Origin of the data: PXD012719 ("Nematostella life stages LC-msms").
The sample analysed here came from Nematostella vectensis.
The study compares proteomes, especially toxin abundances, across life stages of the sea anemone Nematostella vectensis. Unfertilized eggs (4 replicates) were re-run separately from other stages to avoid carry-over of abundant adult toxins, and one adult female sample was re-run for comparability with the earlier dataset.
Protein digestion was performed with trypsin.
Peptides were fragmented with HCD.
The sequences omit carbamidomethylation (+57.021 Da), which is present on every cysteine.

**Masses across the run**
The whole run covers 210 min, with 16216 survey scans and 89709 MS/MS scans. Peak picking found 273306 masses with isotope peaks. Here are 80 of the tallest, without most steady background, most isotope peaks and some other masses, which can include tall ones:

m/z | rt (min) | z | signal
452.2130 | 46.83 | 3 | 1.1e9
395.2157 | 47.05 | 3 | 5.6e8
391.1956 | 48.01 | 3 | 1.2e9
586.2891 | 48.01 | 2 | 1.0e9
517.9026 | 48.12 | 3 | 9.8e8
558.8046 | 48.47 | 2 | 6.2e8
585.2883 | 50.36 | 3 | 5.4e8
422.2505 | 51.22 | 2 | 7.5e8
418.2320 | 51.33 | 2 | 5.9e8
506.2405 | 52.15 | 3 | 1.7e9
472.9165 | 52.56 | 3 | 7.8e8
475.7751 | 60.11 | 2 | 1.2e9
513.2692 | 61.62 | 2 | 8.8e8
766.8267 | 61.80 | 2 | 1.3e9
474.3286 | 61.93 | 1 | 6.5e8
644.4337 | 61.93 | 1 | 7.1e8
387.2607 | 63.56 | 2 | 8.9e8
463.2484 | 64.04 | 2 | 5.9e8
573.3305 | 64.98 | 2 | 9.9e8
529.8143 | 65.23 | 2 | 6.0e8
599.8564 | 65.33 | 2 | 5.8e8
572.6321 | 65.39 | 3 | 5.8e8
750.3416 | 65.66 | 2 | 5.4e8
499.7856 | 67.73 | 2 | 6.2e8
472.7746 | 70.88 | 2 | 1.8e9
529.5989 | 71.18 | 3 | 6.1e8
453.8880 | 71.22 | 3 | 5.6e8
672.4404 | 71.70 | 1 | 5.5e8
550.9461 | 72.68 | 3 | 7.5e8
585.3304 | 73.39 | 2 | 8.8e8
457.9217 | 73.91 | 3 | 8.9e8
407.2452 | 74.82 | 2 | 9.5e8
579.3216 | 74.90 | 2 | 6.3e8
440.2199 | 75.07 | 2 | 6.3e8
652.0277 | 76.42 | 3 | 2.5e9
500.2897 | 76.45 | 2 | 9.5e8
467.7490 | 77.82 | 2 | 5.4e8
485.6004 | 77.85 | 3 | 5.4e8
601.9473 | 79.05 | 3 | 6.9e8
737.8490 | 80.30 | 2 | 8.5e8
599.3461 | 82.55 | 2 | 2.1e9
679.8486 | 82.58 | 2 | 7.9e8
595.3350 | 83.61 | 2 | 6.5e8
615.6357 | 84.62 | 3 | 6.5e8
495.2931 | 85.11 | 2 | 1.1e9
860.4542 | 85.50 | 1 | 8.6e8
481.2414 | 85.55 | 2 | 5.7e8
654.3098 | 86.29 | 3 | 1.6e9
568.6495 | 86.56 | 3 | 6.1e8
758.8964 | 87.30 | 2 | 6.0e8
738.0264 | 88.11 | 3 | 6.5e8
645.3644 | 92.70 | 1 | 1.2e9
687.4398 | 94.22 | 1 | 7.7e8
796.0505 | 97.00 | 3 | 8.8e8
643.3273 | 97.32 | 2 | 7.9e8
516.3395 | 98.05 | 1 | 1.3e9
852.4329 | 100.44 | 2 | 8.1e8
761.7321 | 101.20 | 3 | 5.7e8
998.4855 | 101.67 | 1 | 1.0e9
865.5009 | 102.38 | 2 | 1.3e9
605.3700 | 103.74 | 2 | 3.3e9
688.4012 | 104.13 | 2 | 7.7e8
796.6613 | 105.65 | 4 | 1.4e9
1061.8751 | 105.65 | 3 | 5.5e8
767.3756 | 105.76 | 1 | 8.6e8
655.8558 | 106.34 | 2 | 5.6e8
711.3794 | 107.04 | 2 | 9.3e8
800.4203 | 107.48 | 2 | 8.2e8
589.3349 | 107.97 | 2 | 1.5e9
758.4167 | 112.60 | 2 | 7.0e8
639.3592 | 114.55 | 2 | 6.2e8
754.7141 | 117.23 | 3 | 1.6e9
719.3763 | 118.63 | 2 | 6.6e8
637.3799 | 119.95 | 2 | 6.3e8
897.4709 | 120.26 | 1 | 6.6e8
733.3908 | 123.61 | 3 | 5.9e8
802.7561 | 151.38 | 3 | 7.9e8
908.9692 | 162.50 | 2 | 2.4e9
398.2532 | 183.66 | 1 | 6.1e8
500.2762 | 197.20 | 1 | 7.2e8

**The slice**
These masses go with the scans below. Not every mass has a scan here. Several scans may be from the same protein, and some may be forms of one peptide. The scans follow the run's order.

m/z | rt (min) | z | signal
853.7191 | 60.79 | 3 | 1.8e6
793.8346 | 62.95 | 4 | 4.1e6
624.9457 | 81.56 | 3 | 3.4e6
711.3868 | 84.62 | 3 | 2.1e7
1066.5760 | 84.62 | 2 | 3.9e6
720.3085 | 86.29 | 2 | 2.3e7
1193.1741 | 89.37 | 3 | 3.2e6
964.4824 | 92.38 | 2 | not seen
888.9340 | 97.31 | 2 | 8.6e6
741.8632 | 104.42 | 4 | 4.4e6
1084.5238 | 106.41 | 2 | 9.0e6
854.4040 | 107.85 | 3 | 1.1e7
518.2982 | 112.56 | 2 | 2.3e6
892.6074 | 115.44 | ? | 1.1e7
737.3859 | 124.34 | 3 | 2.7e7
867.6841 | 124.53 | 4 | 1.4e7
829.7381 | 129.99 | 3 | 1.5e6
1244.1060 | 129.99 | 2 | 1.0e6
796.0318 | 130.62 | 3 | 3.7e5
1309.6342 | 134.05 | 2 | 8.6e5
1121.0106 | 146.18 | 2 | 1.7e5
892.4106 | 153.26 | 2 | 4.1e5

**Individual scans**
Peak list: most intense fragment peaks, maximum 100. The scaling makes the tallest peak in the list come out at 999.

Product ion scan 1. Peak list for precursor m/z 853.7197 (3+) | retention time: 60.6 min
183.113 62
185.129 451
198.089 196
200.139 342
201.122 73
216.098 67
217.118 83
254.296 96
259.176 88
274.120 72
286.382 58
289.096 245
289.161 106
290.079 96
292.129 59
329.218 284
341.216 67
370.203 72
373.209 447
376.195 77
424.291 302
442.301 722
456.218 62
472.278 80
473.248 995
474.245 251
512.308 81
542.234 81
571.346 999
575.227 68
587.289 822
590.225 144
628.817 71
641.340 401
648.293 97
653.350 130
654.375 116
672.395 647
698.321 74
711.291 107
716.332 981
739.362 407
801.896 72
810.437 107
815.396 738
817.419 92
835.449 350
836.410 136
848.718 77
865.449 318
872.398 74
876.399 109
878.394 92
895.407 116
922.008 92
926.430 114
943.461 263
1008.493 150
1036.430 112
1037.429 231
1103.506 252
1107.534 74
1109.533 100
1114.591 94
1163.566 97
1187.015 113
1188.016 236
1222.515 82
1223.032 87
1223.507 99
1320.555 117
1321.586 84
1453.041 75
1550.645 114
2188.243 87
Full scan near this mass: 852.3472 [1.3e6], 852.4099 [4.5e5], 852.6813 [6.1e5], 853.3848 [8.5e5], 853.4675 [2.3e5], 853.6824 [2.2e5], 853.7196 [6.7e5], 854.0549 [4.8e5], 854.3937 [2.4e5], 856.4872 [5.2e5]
Leading candidate: LAGQCEVHITESECQVENPSNR via the M+2 peak
P(correct): 0.99
Could also be: none found
From: Uncharacterized protein (NEMVEDRAFT_v1g241995, A7S0I9)
Annotation: 185.129: b2, 289.161: y2, 370.203: b4, 376.195: y3, 456.218: y4-NH3, 473.248: y4, 587.289: y5, 698.321: y6-H2O, 716.332: y6, 815.396: y7, 878.394: b8-NH3, 895.407: b8, 926.430: y8-NH3, 943.461: y8, 1008.493: b9, 1103.506: y9, 1109.533: b10, 1187.015: y20++, 1222.515: y21++

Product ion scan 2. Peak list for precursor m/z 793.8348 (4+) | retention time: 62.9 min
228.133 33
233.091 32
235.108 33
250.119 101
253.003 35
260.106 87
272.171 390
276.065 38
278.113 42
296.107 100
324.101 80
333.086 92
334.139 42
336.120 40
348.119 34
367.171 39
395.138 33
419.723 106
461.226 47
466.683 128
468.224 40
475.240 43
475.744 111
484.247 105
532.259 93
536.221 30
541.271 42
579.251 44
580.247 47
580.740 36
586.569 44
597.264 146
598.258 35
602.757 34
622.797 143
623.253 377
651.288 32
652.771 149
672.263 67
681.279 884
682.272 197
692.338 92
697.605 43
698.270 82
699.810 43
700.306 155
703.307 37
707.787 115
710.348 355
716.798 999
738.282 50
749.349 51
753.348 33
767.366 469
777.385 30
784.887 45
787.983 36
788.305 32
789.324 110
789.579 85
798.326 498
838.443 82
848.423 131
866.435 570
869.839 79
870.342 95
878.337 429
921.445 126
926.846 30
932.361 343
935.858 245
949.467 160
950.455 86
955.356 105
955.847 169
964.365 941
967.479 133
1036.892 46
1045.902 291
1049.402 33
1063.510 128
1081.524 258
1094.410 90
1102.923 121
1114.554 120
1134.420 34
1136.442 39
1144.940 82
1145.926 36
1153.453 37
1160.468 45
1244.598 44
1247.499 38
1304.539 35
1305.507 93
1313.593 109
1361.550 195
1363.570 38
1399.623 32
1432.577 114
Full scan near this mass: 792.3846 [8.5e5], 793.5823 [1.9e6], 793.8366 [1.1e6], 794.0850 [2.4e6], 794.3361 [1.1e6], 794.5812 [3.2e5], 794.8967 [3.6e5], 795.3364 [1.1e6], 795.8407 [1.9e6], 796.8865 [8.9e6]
Leading candidate: ATGHTEIGVTNYGDCYAGGSLDHGDSSNCR via the M+1 peak
P(correct): 0.99
Could also be: none found
From: Uncharacterized protein (NEMVEDRAFT_v1g241995, A7S0I9)
Annotation: 235.108: int(YA), 250.119: int(NY-CO), 260.106: y4-NH3++, 276.065: int(DC), 278.113: int(NY), 296.107: int(CY-CO), 324.101: int(CY), 333.086: int(GDC), 336.120: int(YGD), 367.171: b4, 395.138: int(CYA), 466.683: y8++, 468.224: b5, 475.240: b10-H2O++, 475.744: b10-H2O++ 13C, 484.247: b10++, 532.259: b11-H2O++, 536.221: y4, 541.271: b11++, 579.251: b6-H2O, 580.740: y10++, 597.264: b6, 622.797: b12++, 623.253: y5, 652.771: y12++, 672.263: y13-H2O++, 681.279: y13++, 692.338: b7-H2O, 697.605: y19+++, 699.810: b14-H2O++, 700.306: b14-NH3++, 707.787: y14-H2O++, 710.348: b7, 716.798: y14++, 738.282: y6, 749.349: b8-H2O, 767.366: b8, 789.324: precursor-NH3++++, 789.579: precursor-NH3++++ 13C, 798.326: y15++, 838.443: a9, 848.423: b9-H2O, 866.435: b9, 869.839: y16-NH3++, 870.342: y16-NH3++ 13C, 878.337: y16++, 926.846: y17-H2O++, 932.361: y8, 935.858: y17++, 949.467: b10-H2O, 955.356: y18-H2O++, 955.847: y18-NH3++, 964.365: y18++, 967.479: b10, 1036.892: y19-H2O++, 1045.902: y19++, 1063.510: b11-H2O, 1081.524: b11, 1094.410: y20-NH3++, 1102.923: y20++, 1144.940: y21-NH3++, 1153.453: y21++, 1160.468: y10, 1244.598: b12, 1247.499: y11, 1304.539: y12, 1361.550: y13, 1399.623: b14-NH3, 1432.577: y14

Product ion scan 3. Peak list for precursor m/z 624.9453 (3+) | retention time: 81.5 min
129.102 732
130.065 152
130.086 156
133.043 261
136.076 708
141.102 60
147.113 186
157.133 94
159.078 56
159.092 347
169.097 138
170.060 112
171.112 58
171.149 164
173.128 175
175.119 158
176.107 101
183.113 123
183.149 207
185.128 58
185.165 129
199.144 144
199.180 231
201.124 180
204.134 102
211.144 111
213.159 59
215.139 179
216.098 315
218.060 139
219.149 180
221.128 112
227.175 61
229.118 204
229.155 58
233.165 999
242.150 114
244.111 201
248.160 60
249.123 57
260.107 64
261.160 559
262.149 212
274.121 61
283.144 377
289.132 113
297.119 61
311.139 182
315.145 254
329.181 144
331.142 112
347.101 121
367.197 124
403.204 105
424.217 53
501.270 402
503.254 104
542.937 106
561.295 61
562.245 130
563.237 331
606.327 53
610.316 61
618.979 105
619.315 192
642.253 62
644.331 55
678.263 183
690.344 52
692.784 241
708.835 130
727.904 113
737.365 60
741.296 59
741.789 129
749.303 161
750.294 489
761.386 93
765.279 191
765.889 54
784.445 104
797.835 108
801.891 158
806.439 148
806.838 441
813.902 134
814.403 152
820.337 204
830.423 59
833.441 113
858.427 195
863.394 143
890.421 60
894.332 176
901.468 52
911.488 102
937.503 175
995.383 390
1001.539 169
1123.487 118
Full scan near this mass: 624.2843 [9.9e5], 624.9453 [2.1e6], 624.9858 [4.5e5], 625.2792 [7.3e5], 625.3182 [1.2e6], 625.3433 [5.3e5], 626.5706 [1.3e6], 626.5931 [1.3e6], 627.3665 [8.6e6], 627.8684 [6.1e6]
Leading candidate: FLIDTCKTESDCGGNR
P(correct): 0.99
Could also be: none found
From: Uncharacterized protein (NEMVEDRAFT_v1g216575, A7SS21)
Annotation: 133.043: immonium C(cam), 175.119: y1, 233.165: a2, 261.160: b2, 403.204: y4, 562.245: y10++, 563.237: y5, 642.253: y11++, 678.263: y6, 692.784: y12++, 741.296: y13-H2O++, 741.789: y13-NH3++, 750.294: y13++, 765.279: y7, 797.835: y14-H2O++, 806.838: y14++, 863.394: y15++, 894.332: y8, 995.383: y9, 1123.487: y10

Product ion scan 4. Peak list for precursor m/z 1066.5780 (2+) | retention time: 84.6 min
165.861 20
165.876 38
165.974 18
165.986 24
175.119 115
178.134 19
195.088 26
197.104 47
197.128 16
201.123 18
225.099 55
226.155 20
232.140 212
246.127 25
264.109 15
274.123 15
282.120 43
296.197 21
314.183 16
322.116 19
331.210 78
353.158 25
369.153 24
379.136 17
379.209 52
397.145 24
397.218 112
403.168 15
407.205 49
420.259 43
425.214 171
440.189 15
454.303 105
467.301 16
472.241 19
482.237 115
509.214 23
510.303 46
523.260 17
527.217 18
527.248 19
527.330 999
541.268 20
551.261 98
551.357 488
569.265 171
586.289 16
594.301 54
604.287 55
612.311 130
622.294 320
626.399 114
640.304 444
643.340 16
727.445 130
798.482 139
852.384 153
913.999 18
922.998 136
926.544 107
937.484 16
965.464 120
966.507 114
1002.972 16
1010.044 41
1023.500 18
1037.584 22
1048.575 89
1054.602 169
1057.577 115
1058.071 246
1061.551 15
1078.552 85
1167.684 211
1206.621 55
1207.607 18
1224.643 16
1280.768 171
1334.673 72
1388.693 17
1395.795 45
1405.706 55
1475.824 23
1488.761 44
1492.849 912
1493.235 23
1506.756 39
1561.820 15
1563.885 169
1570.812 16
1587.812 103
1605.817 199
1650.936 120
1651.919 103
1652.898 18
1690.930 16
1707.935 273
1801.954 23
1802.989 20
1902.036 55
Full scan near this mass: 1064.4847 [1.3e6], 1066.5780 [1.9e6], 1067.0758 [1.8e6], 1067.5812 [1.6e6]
Leading candidate: LSSHGSAPDILQQATVPVVGR
P(correct): 0.99
Could also be: none found
From: Peptidase S1 domain-containing protein (NEMVEDRAFT_v1g101093, A7S1T0)
Annotation: 175.119: y1, 195.088: int(HG), 197.104: int(SH-CO), 197.128: int(VP), 201.123: b2, 225.099: int(SH), 232.140: y2, 264.109: int(SHG-H2O), 282.120: int(SHG), 296.197: int(VPV), 314.183: y3-NH3, 331.210: y3, 353.158: int(HGSA), 369.153: int(SSHG), 397.218: a4, 407.205: b4-H2O, 425.214: b4, 482.237: b5, 510.303: y5-NH3, 527.330: y5, 551.261: b6-H2O, 569.265: b6, 612.311: a7, 622.294: b7-H2O, 626.399: y6, 640.304: b7, 727.445: y7, 798.482: y8, 852.384: b9, 913.999: y18-H2O++, 922.998: y18++, 926.544: y9, 965.464: b10, 1010.044: y20++, 1054.602: y10, 1057.577: precursor-H2O++, 1058.071: precursor-NH3++, 1078.552: b11, 1167.684: y11, 1206.621: b12, 1280.768: y12, 1334.673: b13, 1395.795: y13, 1405.706: b14, 1475.824: y14-NH3, 1492.849: y14, 1506.756: b15, 1563.885: y15, 1587.812: b16-H2O, 1605.817: b16, 1707.935: y17, 1801.954: b18

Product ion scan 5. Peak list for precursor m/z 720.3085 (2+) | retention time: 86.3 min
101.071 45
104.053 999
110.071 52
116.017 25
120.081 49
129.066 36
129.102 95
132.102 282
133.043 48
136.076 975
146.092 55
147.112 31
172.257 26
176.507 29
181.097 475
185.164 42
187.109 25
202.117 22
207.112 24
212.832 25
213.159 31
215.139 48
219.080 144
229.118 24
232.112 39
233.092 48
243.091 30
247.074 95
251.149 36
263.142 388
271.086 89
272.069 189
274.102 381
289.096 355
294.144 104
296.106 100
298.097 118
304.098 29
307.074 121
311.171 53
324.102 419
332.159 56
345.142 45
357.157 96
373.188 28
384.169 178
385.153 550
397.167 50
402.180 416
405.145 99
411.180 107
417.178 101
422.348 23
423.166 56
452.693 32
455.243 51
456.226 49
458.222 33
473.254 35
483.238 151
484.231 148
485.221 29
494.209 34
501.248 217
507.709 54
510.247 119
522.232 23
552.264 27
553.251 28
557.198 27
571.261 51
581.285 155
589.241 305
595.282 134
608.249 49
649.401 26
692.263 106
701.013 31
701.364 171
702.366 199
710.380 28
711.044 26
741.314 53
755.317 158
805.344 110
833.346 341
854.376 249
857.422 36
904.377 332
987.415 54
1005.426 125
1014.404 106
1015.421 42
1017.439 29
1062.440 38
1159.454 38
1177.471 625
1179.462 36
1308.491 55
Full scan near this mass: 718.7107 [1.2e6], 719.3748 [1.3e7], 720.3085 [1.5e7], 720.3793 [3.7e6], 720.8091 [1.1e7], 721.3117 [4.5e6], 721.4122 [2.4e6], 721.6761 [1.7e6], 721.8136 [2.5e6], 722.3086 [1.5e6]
Leading candidate: not identified

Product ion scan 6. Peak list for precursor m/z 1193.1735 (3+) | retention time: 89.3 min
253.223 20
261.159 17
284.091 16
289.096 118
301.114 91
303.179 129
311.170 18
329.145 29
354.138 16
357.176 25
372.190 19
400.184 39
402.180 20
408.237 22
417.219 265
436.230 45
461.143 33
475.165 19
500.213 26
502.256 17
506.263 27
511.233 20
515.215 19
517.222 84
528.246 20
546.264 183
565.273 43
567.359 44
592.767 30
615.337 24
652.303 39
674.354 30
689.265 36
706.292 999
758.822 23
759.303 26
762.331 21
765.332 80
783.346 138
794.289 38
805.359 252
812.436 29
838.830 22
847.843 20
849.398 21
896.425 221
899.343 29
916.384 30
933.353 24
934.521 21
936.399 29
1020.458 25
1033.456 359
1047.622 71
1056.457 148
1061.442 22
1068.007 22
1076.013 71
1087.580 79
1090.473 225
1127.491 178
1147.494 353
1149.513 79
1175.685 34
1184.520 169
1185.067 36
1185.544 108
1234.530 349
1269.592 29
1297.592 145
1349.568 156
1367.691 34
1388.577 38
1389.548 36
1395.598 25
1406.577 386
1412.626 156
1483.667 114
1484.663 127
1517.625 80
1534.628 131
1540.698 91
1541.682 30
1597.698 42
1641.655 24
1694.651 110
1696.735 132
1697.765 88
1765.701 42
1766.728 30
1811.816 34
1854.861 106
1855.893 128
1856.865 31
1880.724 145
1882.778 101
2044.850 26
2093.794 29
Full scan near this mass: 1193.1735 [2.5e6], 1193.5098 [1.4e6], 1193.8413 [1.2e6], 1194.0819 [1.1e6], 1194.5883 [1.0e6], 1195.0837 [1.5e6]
Leading candidate: GQIHESMLCAGLDAGGVDACQGDSGGPMVCENAGR via the M+1 peak
P(correct): 0.99
Could also be: none found
From: Peptidase S1 domain-containing protein (NEMVEDRAFT_v1g101093, A7S1T0)
Annotation: 289.096: int(CQ), 301.114: int(QGD), 303.179: y3, 329.145: int(GGVD), 354.138: int(HES), 357.176: int(AGLD), 402.180: int(LCAG), 408.237: a4, 417.219: y4, 436.230: b4, 461.143: int(CQGD), 517.222: y9++, 528.246: y5-H2O, 546.264: y5, 565.273: b5, 592.767: b11++, 652.303: b6, 689.265: y6-NH3, 706.292: y6, 758.822: y15-H2O++, 759.303: y15-NH3++, 762.331: b15-NH3++, 765.332: b7-H2O, 783.346: b7, 805.359: y7, 838.830: y16-H2O++, 847.843: y16++, 896.425: b8, 936.399: y8, 1033.456: y9, 1056.457: b9, 1090.473: y10, 1127.491: b10, 1147.494: y11, 1184.520: b11, 1234.530: y12, 1297.592: b12, 1349.568: y13, 1388.577: y14-H2O, 1389.548: y14-NH3, 1395.598: b13-NH3, 1406.577: y14, 1412.626: b13, 1483.667: b14, 1484.663: b14 13C, 1517.625: y15-NH3, 1534.628: y15, 1540.698: b15, 1597.698: b16, 1694.651: y16, 1765.701: y17, 1811.816: b18, 1880.724: y18

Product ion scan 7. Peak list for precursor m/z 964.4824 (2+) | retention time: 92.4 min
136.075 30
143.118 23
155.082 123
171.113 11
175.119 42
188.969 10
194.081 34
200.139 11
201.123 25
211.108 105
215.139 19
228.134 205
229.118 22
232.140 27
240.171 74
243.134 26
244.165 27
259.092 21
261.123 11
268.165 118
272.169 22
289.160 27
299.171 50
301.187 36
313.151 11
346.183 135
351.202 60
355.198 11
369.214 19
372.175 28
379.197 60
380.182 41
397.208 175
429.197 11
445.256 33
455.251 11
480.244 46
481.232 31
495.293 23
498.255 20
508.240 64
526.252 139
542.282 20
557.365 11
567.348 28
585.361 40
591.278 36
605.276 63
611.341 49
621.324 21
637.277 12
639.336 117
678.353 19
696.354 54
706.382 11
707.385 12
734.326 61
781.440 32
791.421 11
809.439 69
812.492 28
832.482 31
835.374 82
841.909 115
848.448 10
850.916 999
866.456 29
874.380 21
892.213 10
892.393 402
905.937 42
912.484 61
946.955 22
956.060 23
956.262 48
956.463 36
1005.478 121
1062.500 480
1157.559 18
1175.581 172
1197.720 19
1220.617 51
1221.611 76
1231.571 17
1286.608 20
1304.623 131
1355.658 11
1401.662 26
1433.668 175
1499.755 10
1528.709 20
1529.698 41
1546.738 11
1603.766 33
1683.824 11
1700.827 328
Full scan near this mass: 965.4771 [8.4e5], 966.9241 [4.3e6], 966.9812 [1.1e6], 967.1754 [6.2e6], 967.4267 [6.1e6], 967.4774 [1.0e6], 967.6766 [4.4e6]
Leading candidate: VQPGIEELGLGTECVGGGR
P(correct): 0.99
Could also be: none found
From: 14 kDa phosphohistidine phosphatase (NEMVEDRAFT_v1g125085, A7SNS5)
Annotation: 143.118: int(GI-CO), 155.082: int(PG), 171.113: int(GI), 175.119: y1, 200.139: a2, 211.108: b2-NH3, 215.139: int(IE-CO), 228.134: b2, 232.140: y2, 243.134: int(IE), 259.092: int(EE), 268.165: int(PGI), 289.160: y3, 346.183: y4, 372.175: int(IEE), 397.208: int(PGIE), 429.197: int(GIEE), 445.256: y5, 495.293: b5, 526.252: int(PGIEE), 605.276: y6, 639.336: int(PGIEEL), 734.326: y7, 835.374: y8, 841.909: y17-H2O++, 848.448: b8-H2O, 850.916: y17++, 866.456: b8, 874.380: y9-H2O, 892.393: y9, 905.937: y18-H2O++, 1005.478: y10, 1062.500: y11, 1175.581: y12, 1286.608: y13-H2O, 1304.623: y13, 1433.668: y14, 1546.738: y15, 1603.766: y16, 1700.827: y17

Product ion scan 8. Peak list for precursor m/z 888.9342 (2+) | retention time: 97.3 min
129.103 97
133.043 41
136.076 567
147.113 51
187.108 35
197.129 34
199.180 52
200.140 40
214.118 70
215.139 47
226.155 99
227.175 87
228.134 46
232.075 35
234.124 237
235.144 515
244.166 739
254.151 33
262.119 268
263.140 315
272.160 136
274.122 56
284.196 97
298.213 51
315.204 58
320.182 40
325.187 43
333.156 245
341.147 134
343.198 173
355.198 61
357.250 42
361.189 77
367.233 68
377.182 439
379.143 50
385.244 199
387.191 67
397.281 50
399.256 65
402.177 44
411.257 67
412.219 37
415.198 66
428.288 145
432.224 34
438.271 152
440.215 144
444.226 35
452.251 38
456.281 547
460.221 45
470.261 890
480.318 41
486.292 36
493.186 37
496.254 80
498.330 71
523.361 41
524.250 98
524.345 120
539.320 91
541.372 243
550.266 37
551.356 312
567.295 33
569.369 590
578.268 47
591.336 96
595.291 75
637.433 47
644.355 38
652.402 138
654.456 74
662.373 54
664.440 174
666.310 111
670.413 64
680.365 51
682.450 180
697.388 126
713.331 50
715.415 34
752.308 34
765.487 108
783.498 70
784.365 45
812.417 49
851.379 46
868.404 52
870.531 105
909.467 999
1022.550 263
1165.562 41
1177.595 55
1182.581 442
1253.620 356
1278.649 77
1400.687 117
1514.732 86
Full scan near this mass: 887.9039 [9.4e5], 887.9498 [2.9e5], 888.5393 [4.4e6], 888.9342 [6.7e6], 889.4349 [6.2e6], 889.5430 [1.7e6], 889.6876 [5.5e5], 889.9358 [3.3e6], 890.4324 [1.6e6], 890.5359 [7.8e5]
Leading candidate: YVNFACLPDQVPEPK
P(correct): 0.99
Could also be: none found
From: Peptidase S1 domain-containing protein (NEMVEDRAFT_v1g101093, A7S1T0)
Annotation: 129.103: y1-H2O, 133.043: immonium C(cam), 136.076: immonium Y, 147.113: y1, 197.129: int(VP), 200.140: int(QV-CO), 214.118: int(VN), 226.155: y2-H2O, 228.134: int(QV), 232.075: int(AC), 234.124: int(NF-CO), 235.144: a2, 244.166: y2, 262.119: int(NF), 263.140: b2, 274.122: int(CL), 325.187: int(QVP), 333.156: int(NFA), 341.147: int(PDQ), 355.198: y3-H2O, 361.189: int(VNF), 377.182: b3, 379.143: int(FAC), 432.224: int(VNFA), 440.215: int(PDQV), 452.251: y4-H2O, 470.261: y4, 493.186: int(NFAC), 496.254: a4, 524.250: b4, 567.295: a5, 595.291: b5, 666.310: int(PDQVPE), 680.365: y6-NH3, 697.388: y6, 812.417: y7, 851.379: b7-NH3, 868.404: b7, 909.467: y8, 1022.550: y9, 1165.562: y10-NH3, 1182.581: y10, 1253.620: y11, 1400.687: y12, 1514.732: y13

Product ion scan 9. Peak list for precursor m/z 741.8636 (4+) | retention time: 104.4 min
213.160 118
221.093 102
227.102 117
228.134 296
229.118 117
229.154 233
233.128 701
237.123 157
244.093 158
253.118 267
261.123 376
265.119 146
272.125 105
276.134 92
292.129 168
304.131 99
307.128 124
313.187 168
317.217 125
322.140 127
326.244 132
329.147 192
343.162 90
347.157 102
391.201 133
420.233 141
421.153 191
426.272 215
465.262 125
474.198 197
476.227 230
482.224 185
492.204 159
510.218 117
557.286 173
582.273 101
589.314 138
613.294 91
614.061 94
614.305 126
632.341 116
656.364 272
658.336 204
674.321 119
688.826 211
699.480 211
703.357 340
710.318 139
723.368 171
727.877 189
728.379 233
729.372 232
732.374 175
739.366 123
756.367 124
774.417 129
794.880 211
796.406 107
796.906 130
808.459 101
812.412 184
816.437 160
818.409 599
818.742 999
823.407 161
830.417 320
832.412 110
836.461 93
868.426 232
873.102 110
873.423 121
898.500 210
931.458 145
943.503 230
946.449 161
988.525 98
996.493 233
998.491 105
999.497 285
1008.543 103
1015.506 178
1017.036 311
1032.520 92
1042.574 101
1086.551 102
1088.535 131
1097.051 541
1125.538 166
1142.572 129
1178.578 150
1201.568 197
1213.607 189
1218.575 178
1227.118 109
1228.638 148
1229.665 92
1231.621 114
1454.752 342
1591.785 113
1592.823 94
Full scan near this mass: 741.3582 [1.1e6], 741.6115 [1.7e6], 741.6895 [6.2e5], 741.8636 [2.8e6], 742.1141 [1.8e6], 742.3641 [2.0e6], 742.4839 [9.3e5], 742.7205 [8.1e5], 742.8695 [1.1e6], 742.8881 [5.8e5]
Leading candidate: TSTGYPYCGGTLIHPEWVLTATHCLK via the M+2 peak
P(correct): 0.99
Could also be: none found
From: Peptidase S1 domain-containing protein (NEMVEDRAFT_v1g101093, A7S1T0)
Annotation: 272.125: b3-H2O, 304.131: int(TGY-H2O), 322.140: int(TGY), 329.147: b4-H2O, 347.157: b4, 420.233: y3, 421.153: int(PYC), 482.224: a5, 492.204: b5-H2O, 510.218: b5, 557.286: y4, 658.336: y5, 727.877: y12++, 728.379: y12++ 13C, 729.372: y6, 796.406: y13++, 796.906: y13++ 13C, 812.412: y7-H2O, 818.409: y21+++, 818.742: y21+++ 13C, 830.417: y7, 943.503: y8, 988.525: y17++, 1017.036: y18++, 1042.574: y9, 1088.535: y19-NH3++, 1097.051: y19++, 1178.578: y20++, 1227.118: y21++, 1228.638: y10, 1454.752: y12, 1591.785: y13

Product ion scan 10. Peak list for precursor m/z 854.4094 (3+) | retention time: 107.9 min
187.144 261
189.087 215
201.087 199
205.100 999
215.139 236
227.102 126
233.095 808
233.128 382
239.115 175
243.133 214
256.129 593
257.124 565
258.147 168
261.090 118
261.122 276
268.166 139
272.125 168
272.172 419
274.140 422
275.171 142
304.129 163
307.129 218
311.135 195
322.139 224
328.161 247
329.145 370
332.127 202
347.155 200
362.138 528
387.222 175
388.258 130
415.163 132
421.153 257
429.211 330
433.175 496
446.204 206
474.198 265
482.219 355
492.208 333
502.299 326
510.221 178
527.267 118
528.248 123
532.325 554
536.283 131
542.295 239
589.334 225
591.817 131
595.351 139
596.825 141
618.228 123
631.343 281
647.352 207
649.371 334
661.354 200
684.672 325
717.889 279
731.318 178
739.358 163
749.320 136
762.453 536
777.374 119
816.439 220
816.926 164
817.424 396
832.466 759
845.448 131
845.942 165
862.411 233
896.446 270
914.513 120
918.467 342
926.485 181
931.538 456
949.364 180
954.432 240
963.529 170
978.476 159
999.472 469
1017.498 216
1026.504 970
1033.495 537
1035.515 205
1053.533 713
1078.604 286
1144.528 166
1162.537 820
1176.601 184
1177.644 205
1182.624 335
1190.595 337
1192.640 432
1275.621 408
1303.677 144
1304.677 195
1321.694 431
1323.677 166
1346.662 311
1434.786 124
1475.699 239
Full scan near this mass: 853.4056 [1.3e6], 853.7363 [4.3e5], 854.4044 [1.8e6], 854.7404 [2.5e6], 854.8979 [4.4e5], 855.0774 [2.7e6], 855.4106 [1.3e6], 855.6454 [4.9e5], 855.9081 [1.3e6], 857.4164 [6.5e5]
Leading candidate: TSTGYPYCGGTLIHPEWVLTATH
P(correct): 0.99
Could also be: none found
From: Peptidase S1 domain-containing protein (NEMVEDRAFT_v1g101093, A7S1T0)
Annotation: 189.087: b2, 239.115: y2-H2O, 256.129: int(TAT-H2O), 257.124: y2, 272.125: b3-H2O, 274.140: int(TAT), 304.129: int(TGY-H2O), 322.139: int(TGY), 328.161: y3, 329.145: b4-H2O, 347.155: b4, 387.222: int(LTAT), 421.153: int(PYC), 429.211: y4, 492.208: b5-H2O, 510.221: b5, 527.267: y9++, 542.295: y5, 816.439: y15++, 896.446: y16++, 1017.498: y18-H2O++, 1026.504: y18++, 1035.515: y9-H2O, 1053.533: y9, 1190.595: y10, 1303.677: y11, 1304.677: y11 13C

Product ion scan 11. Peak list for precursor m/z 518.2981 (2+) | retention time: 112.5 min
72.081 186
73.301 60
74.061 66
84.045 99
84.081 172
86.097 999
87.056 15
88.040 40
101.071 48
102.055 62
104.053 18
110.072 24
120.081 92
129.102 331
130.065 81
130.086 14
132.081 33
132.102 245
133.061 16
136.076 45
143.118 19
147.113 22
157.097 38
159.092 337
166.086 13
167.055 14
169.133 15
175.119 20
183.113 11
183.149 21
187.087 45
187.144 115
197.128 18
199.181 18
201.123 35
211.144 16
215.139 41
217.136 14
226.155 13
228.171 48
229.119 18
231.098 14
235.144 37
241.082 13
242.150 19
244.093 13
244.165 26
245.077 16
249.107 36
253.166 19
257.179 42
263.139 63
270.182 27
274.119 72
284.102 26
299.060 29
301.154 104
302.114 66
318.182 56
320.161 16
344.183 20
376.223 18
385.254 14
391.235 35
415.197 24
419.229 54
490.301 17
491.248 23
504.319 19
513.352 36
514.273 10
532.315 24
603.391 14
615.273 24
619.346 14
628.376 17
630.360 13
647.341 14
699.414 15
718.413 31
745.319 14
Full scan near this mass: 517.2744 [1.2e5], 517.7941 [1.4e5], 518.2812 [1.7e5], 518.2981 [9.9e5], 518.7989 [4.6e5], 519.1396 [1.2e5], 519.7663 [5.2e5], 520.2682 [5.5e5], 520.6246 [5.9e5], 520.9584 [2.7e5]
Leading candidate: VKYVLDWI
P(correct): 0.75
Could also be: something unlisted (0.25)
From: Peptidase S1 domain-containing protein (NEMVEDRAFT_v1g101093, A7S1T0), if the peptide is right
Annotation: 72.081: immonium V, 84.081: immonium K-NH3, 86.097: immonium L/I, 88.040: immonium D, 132.102: y1, 136.076: immonium Y, 159.092: immonium W, 201.123: int(LD-CO), 211.144: b2-NH3, 228.171: b2, 229.119: int(LD), 235.144: int(YV-CO), 263.139: int(YV), 274.119: int(DW-CO), 302.114: int(DW), 318.182: y2, 376.223: int(YVL), 391.235: b3, 415.197: y3-H2O, 490.301: b4, 491.248: int(YVLD), 504.319: int(KYVL), 603.391: b5, 718.413: b6

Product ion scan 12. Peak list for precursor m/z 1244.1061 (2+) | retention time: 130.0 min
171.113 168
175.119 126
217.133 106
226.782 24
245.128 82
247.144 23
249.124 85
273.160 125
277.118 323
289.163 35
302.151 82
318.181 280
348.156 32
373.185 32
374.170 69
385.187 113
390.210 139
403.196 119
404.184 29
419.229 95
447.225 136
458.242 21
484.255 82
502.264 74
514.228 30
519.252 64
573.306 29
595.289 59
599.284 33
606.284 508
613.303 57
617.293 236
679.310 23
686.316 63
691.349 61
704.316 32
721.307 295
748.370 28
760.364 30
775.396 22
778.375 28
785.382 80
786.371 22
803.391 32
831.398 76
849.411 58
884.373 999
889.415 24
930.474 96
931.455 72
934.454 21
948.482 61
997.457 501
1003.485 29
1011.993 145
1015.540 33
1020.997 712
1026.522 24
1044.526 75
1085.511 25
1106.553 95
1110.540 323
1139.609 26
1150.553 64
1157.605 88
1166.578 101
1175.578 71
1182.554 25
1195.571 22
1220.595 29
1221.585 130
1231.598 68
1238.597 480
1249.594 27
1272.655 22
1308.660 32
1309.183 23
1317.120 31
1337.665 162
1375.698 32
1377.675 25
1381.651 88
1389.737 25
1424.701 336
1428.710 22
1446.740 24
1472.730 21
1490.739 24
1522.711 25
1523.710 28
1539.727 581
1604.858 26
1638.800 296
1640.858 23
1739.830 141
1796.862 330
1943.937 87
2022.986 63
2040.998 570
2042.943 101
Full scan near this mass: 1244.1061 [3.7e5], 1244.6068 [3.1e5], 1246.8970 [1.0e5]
Leading candidate: AVFEPFGTVDSVQLIYDSETNR
P(correct): 0.99
Could also be: none found
From: RRM domain-containing protein (NEMVEDRAFT_v1g216000, A7SQW0)
Annotation: 171.113: b2, 175.119: y1, 217.133: int(PF-CO), 245.128: int(PF), 247.144: int(VF), 249.124: int(FE-CO), 277.118: int(FE), 289.163: y2, 302.151: int(PFG), 318.181: b3, 373.185: y3-NH3, 374.170: int(FEP), 390.210: y3, 403.196: int(PFGT), 419.229: a4, 447.225: b4, 502.264: int(PFGTV), 519.252: y4, 606.284: y5, 617.293: int(PFGTVD), 691.349: b6, 721.307: y6, 748.370: b7, 831.398: b8-H2O, 849.411: b8, 884.373: y7, 930.474: b9-H2O, 948.482: b9, 997.457: y8, 1011.993: y18-H2O++, 1020.997: y18++, 1085.511: y19++, 1110.540: y9, 1150.553: b11, 1220.595: y10-H2O, 1221.585: y10-NH3, 1231.598: b12-H2O, 1238.597: y10, 1249.594: b12, 1337.665: y11, 1377.675: b13, 1424.701: y12, 1472.730: b14-H2O, 1490.739: b14, 1522.711: y13-NH3, 1523.710: y13-NH3 13C, 1539.727: y13, 1638.800: y14, 1739.830: y15, 1796.862: y16, 1943.937: y17, 2022.986: y18-H2O, 2040.998: y18

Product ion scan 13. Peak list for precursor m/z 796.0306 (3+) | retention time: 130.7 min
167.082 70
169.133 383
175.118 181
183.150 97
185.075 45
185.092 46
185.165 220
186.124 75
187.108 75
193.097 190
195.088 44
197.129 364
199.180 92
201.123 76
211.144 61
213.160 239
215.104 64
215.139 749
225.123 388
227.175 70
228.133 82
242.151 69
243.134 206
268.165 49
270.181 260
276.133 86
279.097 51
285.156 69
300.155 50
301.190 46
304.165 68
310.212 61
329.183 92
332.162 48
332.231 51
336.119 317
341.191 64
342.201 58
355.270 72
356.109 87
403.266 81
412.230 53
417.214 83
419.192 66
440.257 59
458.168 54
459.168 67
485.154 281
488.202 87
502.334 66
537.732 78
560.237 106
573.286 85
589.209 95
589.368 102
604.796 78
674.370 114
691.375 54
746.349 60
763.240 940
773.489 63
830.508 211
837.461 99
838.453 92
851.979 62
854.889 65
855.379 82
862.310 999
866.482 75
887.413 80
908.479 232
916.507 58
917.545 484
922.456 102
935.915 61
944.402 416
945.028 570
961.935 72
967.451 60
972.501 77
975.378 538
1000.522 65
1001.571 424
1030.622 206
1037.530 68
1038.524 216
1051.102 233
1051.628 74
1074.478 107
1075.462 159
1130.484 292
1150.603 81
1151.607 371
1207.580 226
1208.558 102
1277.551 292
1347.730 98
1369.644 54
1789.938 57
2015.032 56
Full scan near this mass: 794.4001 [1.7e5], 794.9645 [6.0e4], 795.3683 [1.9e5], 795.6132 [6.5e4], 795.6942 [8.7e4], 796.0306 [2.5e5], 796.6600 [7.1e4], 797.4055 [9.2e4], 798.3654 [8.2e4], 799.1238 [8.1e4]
Leading candidate: ELGYDVFGVQFWGECWAGHK via the M+1 peak
P(correct): 0.90
Could also be: none found
From: Uncharacterized protein (NEMVEDRAFT_v1g241995, A7S0I9)
Annotation: 215.139: a2, 225.123: b2-H2O, 243.134: b2, 300.155: b3, 341.191: y3, 412.230: y4, 560.237: b5-H2O, 854.889: y14++, 944.402: y8, 961.935: y16++, 1130.484: y9, 1277.551: y10

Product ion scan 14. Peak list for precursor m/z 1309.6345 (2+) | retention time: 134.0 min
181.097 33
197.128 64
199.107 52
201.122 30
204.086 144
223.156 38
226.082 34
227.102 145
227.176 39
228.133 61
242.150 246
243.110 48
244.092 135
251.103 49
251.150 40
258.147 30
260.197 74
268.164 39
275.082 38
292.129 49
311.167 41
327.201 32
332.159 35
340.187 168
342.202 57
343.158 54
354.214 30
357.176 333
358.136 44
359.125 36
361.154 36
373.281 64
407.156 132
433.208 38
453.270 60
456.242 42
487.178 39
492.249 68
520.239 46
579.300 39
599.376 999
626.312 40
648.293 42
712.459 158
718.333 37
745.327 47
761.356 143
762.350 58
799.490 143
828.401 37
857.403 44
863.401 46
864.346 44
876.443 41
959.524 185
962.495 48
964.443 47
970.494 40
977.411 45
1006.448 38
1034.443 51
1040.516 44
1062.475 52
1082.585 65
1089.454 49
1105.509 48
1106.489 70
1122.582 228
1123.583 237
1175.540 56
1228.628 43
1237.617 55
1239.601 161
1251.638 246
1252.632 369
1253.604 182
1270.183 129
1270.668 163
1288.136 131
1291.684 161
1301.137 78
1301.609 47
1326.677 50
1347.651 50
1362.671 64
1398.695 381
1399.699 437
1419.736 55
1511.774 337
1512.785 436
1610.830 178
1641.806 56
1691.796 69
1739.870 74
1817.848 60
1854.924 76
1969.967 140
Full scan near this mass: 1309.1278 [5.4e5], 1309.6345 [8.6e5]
Leading candidate: IQDYQNDEVLFEYCSLPEILK via the M+2 peak
P(correct): 0.98
Could also be: none found
From: phytanoyl-CoA dioxygenase (NEMVEDRAFT_v1g236889, A7S3H7)
Annotation: 242.150: b2, 260.197: y2, 340.187: int(LPE), 342.202: int(EVL), 357.176: b3, 358.136: int(QND), 361.154: int(CSL), 373.281: y3, 407.156: int(QDY), 453.270: int(LPEI), 487.178: int(QNDE), 520.239: b4, 599.376: y5, 626.312: y10++, 648.293: b5, 712.459: y6, 762.350: b6, 799.490: y7, 959.524: y8, 1040.516: y17-NH3++, 1122.582: y9, 1123.583: y9 13C, 1251.638: y10, 1252.632: y10 13C, 1398.695: y11, 1399.699: y11 13C, 1511.774: y12, 1512.785: y12 13C, 1610.830: y13, 1739.870: y14, 1854.924: y15

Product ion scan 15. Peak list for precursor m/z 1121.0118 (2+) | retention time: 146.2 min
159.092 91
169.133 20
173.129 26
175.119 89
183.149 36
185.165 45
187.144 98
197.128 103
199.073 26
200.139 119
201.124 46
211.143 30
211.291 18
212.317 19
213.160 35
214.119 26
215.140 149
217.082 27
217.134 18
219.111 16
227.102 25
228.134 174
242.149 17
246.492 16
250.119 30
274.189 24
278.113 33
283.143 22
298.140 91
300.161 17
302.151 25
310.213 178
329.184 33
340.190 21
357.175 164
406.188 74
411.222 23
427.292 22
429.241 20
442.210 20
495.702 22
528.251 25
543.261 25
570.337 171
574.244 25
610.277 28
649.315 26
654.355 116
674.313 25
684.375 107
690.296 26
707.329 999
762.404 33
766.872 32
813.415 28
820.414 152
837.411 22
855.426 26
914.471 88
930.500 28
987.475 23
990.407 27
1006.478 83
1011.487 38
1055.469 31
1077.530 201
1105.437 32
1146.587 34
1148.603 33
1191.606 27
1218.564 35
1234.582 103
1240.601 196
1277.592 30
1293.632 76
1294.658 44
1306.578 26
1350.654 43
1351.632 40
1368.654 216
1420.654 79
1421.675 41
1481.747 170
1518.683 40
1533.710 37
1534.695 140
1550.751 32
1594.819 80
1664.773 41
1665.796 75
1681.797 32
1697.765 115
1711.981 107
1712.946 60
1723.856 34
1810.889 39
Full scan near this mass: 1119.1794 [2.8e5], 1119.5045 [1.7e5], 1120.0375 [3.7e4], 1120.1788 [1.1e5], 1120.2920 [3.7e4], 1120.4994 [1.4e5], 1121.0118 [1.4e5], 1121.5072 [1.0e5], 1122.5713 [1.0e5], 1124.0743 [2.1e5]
Leading candidate: NIEWYNWNNWLPGFACR via the M+1 peak
P(correct): 0.99
Could also be: none found
From: Uncharacterized protein (NEMVEDRAFT_v1g241995, A7S0I9)
Annotation: 159.092: immonium W, 175.119: y1, 200.139: a2, 228.134: b2, 302.151: int(PGF), 329.184: a3, 357.175: b3, 406.188: y3, 543.261: b4, 610.277: y5, 690.296: y6-NH3, 707.329: y6, 820.414: y7, 1006.478: y8, 1234.582: y10, 1420.654: y11, 1533.710: b11, 1534.695: y12, 1697.765: y13

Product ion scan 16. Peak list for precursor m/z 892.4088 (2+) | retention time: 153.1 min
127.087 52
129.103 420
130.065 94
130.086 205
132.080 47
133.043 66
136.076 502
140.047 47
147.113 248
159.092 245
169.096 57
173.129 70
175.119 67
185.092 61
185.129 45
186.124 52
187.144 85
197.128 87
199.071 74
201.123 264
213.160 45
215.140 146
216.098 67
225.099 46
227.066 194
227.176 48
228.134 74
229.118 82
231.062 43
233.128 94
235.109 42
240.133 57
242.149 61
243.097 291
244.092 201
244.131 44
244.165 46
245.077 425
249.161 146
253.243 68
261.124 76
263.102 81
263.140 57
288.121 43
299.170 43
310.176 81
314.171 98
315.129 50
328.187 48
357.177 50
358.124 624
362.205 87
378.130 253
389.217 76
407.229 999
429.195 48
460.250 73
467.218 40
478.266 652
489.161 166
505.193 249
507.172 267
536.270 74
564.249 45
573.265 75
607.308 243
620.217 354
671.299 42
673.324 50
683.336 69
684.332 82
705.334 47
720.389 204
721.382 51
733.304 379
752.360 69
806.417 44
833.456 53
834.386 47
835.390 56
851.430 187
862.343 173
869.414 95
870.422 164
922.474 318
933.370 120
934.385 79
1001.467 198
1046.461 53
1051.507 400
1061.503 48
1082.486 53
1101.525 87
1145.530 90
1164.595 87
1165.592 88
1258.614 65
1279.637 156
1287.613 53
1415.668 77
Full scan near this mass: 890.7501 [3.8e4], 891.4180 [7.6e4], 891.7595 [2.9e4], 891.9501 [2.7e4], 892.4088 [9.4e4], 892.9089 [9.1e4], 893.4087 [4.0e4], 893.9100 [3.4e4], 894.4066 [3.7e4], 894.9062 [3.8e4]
Leading candidate: (+42.01)-AEDFDIEAMLEAPYK
P(correct): 0.99
Could also be: none found
From: RRM domain-containing protein (NEMVEDRAFT_v1g216000, A7SQW0)
Annotation: 129.103: y1-H2O, 130.086: y1-NH3, 136.076: immonium Y, 147.113: y1, 169.096: int(AP), 201.123: int(DI-CO), 227.066: int(ED-H2O), 229.118: int(DI), 233.128: int(PY-CO), 235.109: int(DF-CO), 243.097: b2, 245.077: int(ED), 261.124: int(PY), 263.102: int(DF), 310.176: y2, 314.171: int(IEA), 358.124: b3, 378.130: int(DFD), 389.217: y3-H2O, 407.229: y3, 429.195: int(DIEA), 478.266: y4, 505.193: b4, 507.172: int(EDFD), 607.308: y5, 620.217: b5, 705.334: y12-NH3++, 720.389: y6, 733.304: b6, 851.430: y7, 862.343: b7, 922.474: y8, 933.370: b8, 1051.507: y9, 1164.595: y10, 1165.592: y10 13C, 1279.637: y11

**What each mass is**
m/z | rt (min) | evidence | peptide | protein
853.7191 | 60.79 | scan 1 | LAGQCEVHITESECQVENPSNR via the M+2 peak | Uncharacterized protein (A7S0I9)
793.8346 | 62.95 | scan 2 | ATGHTEIGVTNYGDCYAGGSLDHGDSSNCR via the M+1 peak | Uncharacterized protein (A7S0I9)
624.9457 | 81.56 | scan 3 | FLIDTCKTESDCGGNR | Uncharacterized protein (A7SS21)
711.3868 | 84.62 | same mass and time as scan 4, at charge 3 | LSSHGSAPDILQQATVPVVGR | Peptidase S1 domain-containing protein (A7S1T0)
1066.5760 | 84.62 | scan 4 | LSSHGSAPDILQQATVPVVGR | Peptidase S1 domain-containing protein (A7S1T0)
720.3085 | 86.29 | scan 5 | unlabelled | -
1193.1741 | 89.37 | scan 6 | GQIHESMLCAGLDAGGVDACQGDSGGPMVCENAGR via the M+1 peak | Peptidase S1 domain-containing protein (A7S1T0)
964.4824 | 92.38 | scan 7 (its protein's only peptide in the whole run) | VQPGIEELGLGTECVGGGR | 14 kDa phosphohistidine phosphatase (A7SNS5) (rests on one peptide)
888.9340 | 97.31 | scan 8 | YVNFACLPDQVPEPK | Peptidase S1 domain-containing protein (A7S1T0)
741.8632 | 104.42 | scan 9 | TSTGYPYCGGTLIHPEWVLTATHCLK via the M+2 peak | Peptidase S1 domain-containing protein (A7S1T0)
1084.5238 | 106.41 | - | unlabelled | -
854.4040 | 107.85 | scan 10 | TSTGYPYCGGTLIHPEWVLTATH | Peptidase S1 domain-containing protein (A7S1T0)
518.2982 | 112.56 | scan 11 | VKYVLDWI (uncertain) | Peptidase S1 domain-containing protein (A7S1T0), if the peptide is right
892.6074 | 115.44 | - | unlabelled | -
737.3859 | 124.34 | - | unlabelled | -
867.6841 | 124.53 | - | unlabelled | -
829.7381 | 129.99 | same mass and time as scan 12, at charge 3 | AVFEPFGTVDSVQLIYDSETNR | RRM domain-containing protein (A7SQW0)
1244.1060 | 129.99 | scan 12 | AVFEPFGTVDSVQLIYDSETNR | RRM domain-containing protein (A7SQW0)
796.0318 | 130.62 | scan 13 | ELGYDVFGVQFWGECWAGHK via the M+1 peak | Uncharacterized protein (A7S0I9)
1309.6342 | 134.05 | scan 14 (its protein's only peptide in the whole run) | IQDYQNDEVLFEYCSLPEILK via the M+2 peak | phytanoyl-CoA dioxygenase (A7S3H7) (rests on one peptide)
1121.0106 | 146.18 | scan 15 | NIEWYNWNNWLPGFACR via the M+1 peak | Uncharacterized protein (A7S0I9)
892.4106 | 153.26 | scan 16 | (+42.01)-AEDFDIEAMLEAPYK | RRM domain-containing protein (A7SQW0)

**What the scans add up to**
- Scans 1, 2, 13 and 15: 4 peptides of Uncharacterized protein (NEMVEDRAFT_v1g241995, A7S0I9). These scans cover residues 82-98, 105-124, 292-313 and 357-386 of its 415 residues.
- Scans 4, 6, 8, 9 and 10: 5 peptides of Peptidase S1 domain-containing protein (NEMVEDRAFT_v1g101093, A7S1T0). These scans cover residues 37-62, 123-137, 150-170 and 179-213 of its 252 residues. Scan 11 may belong here too.
- Scans 12 and 16: 2 peptides of RRM domain-containing protein (NEMVEDRAFT_v1g216000, A7SQW0). These scans cover residues 2-16 and 233-254 of its 468 residues.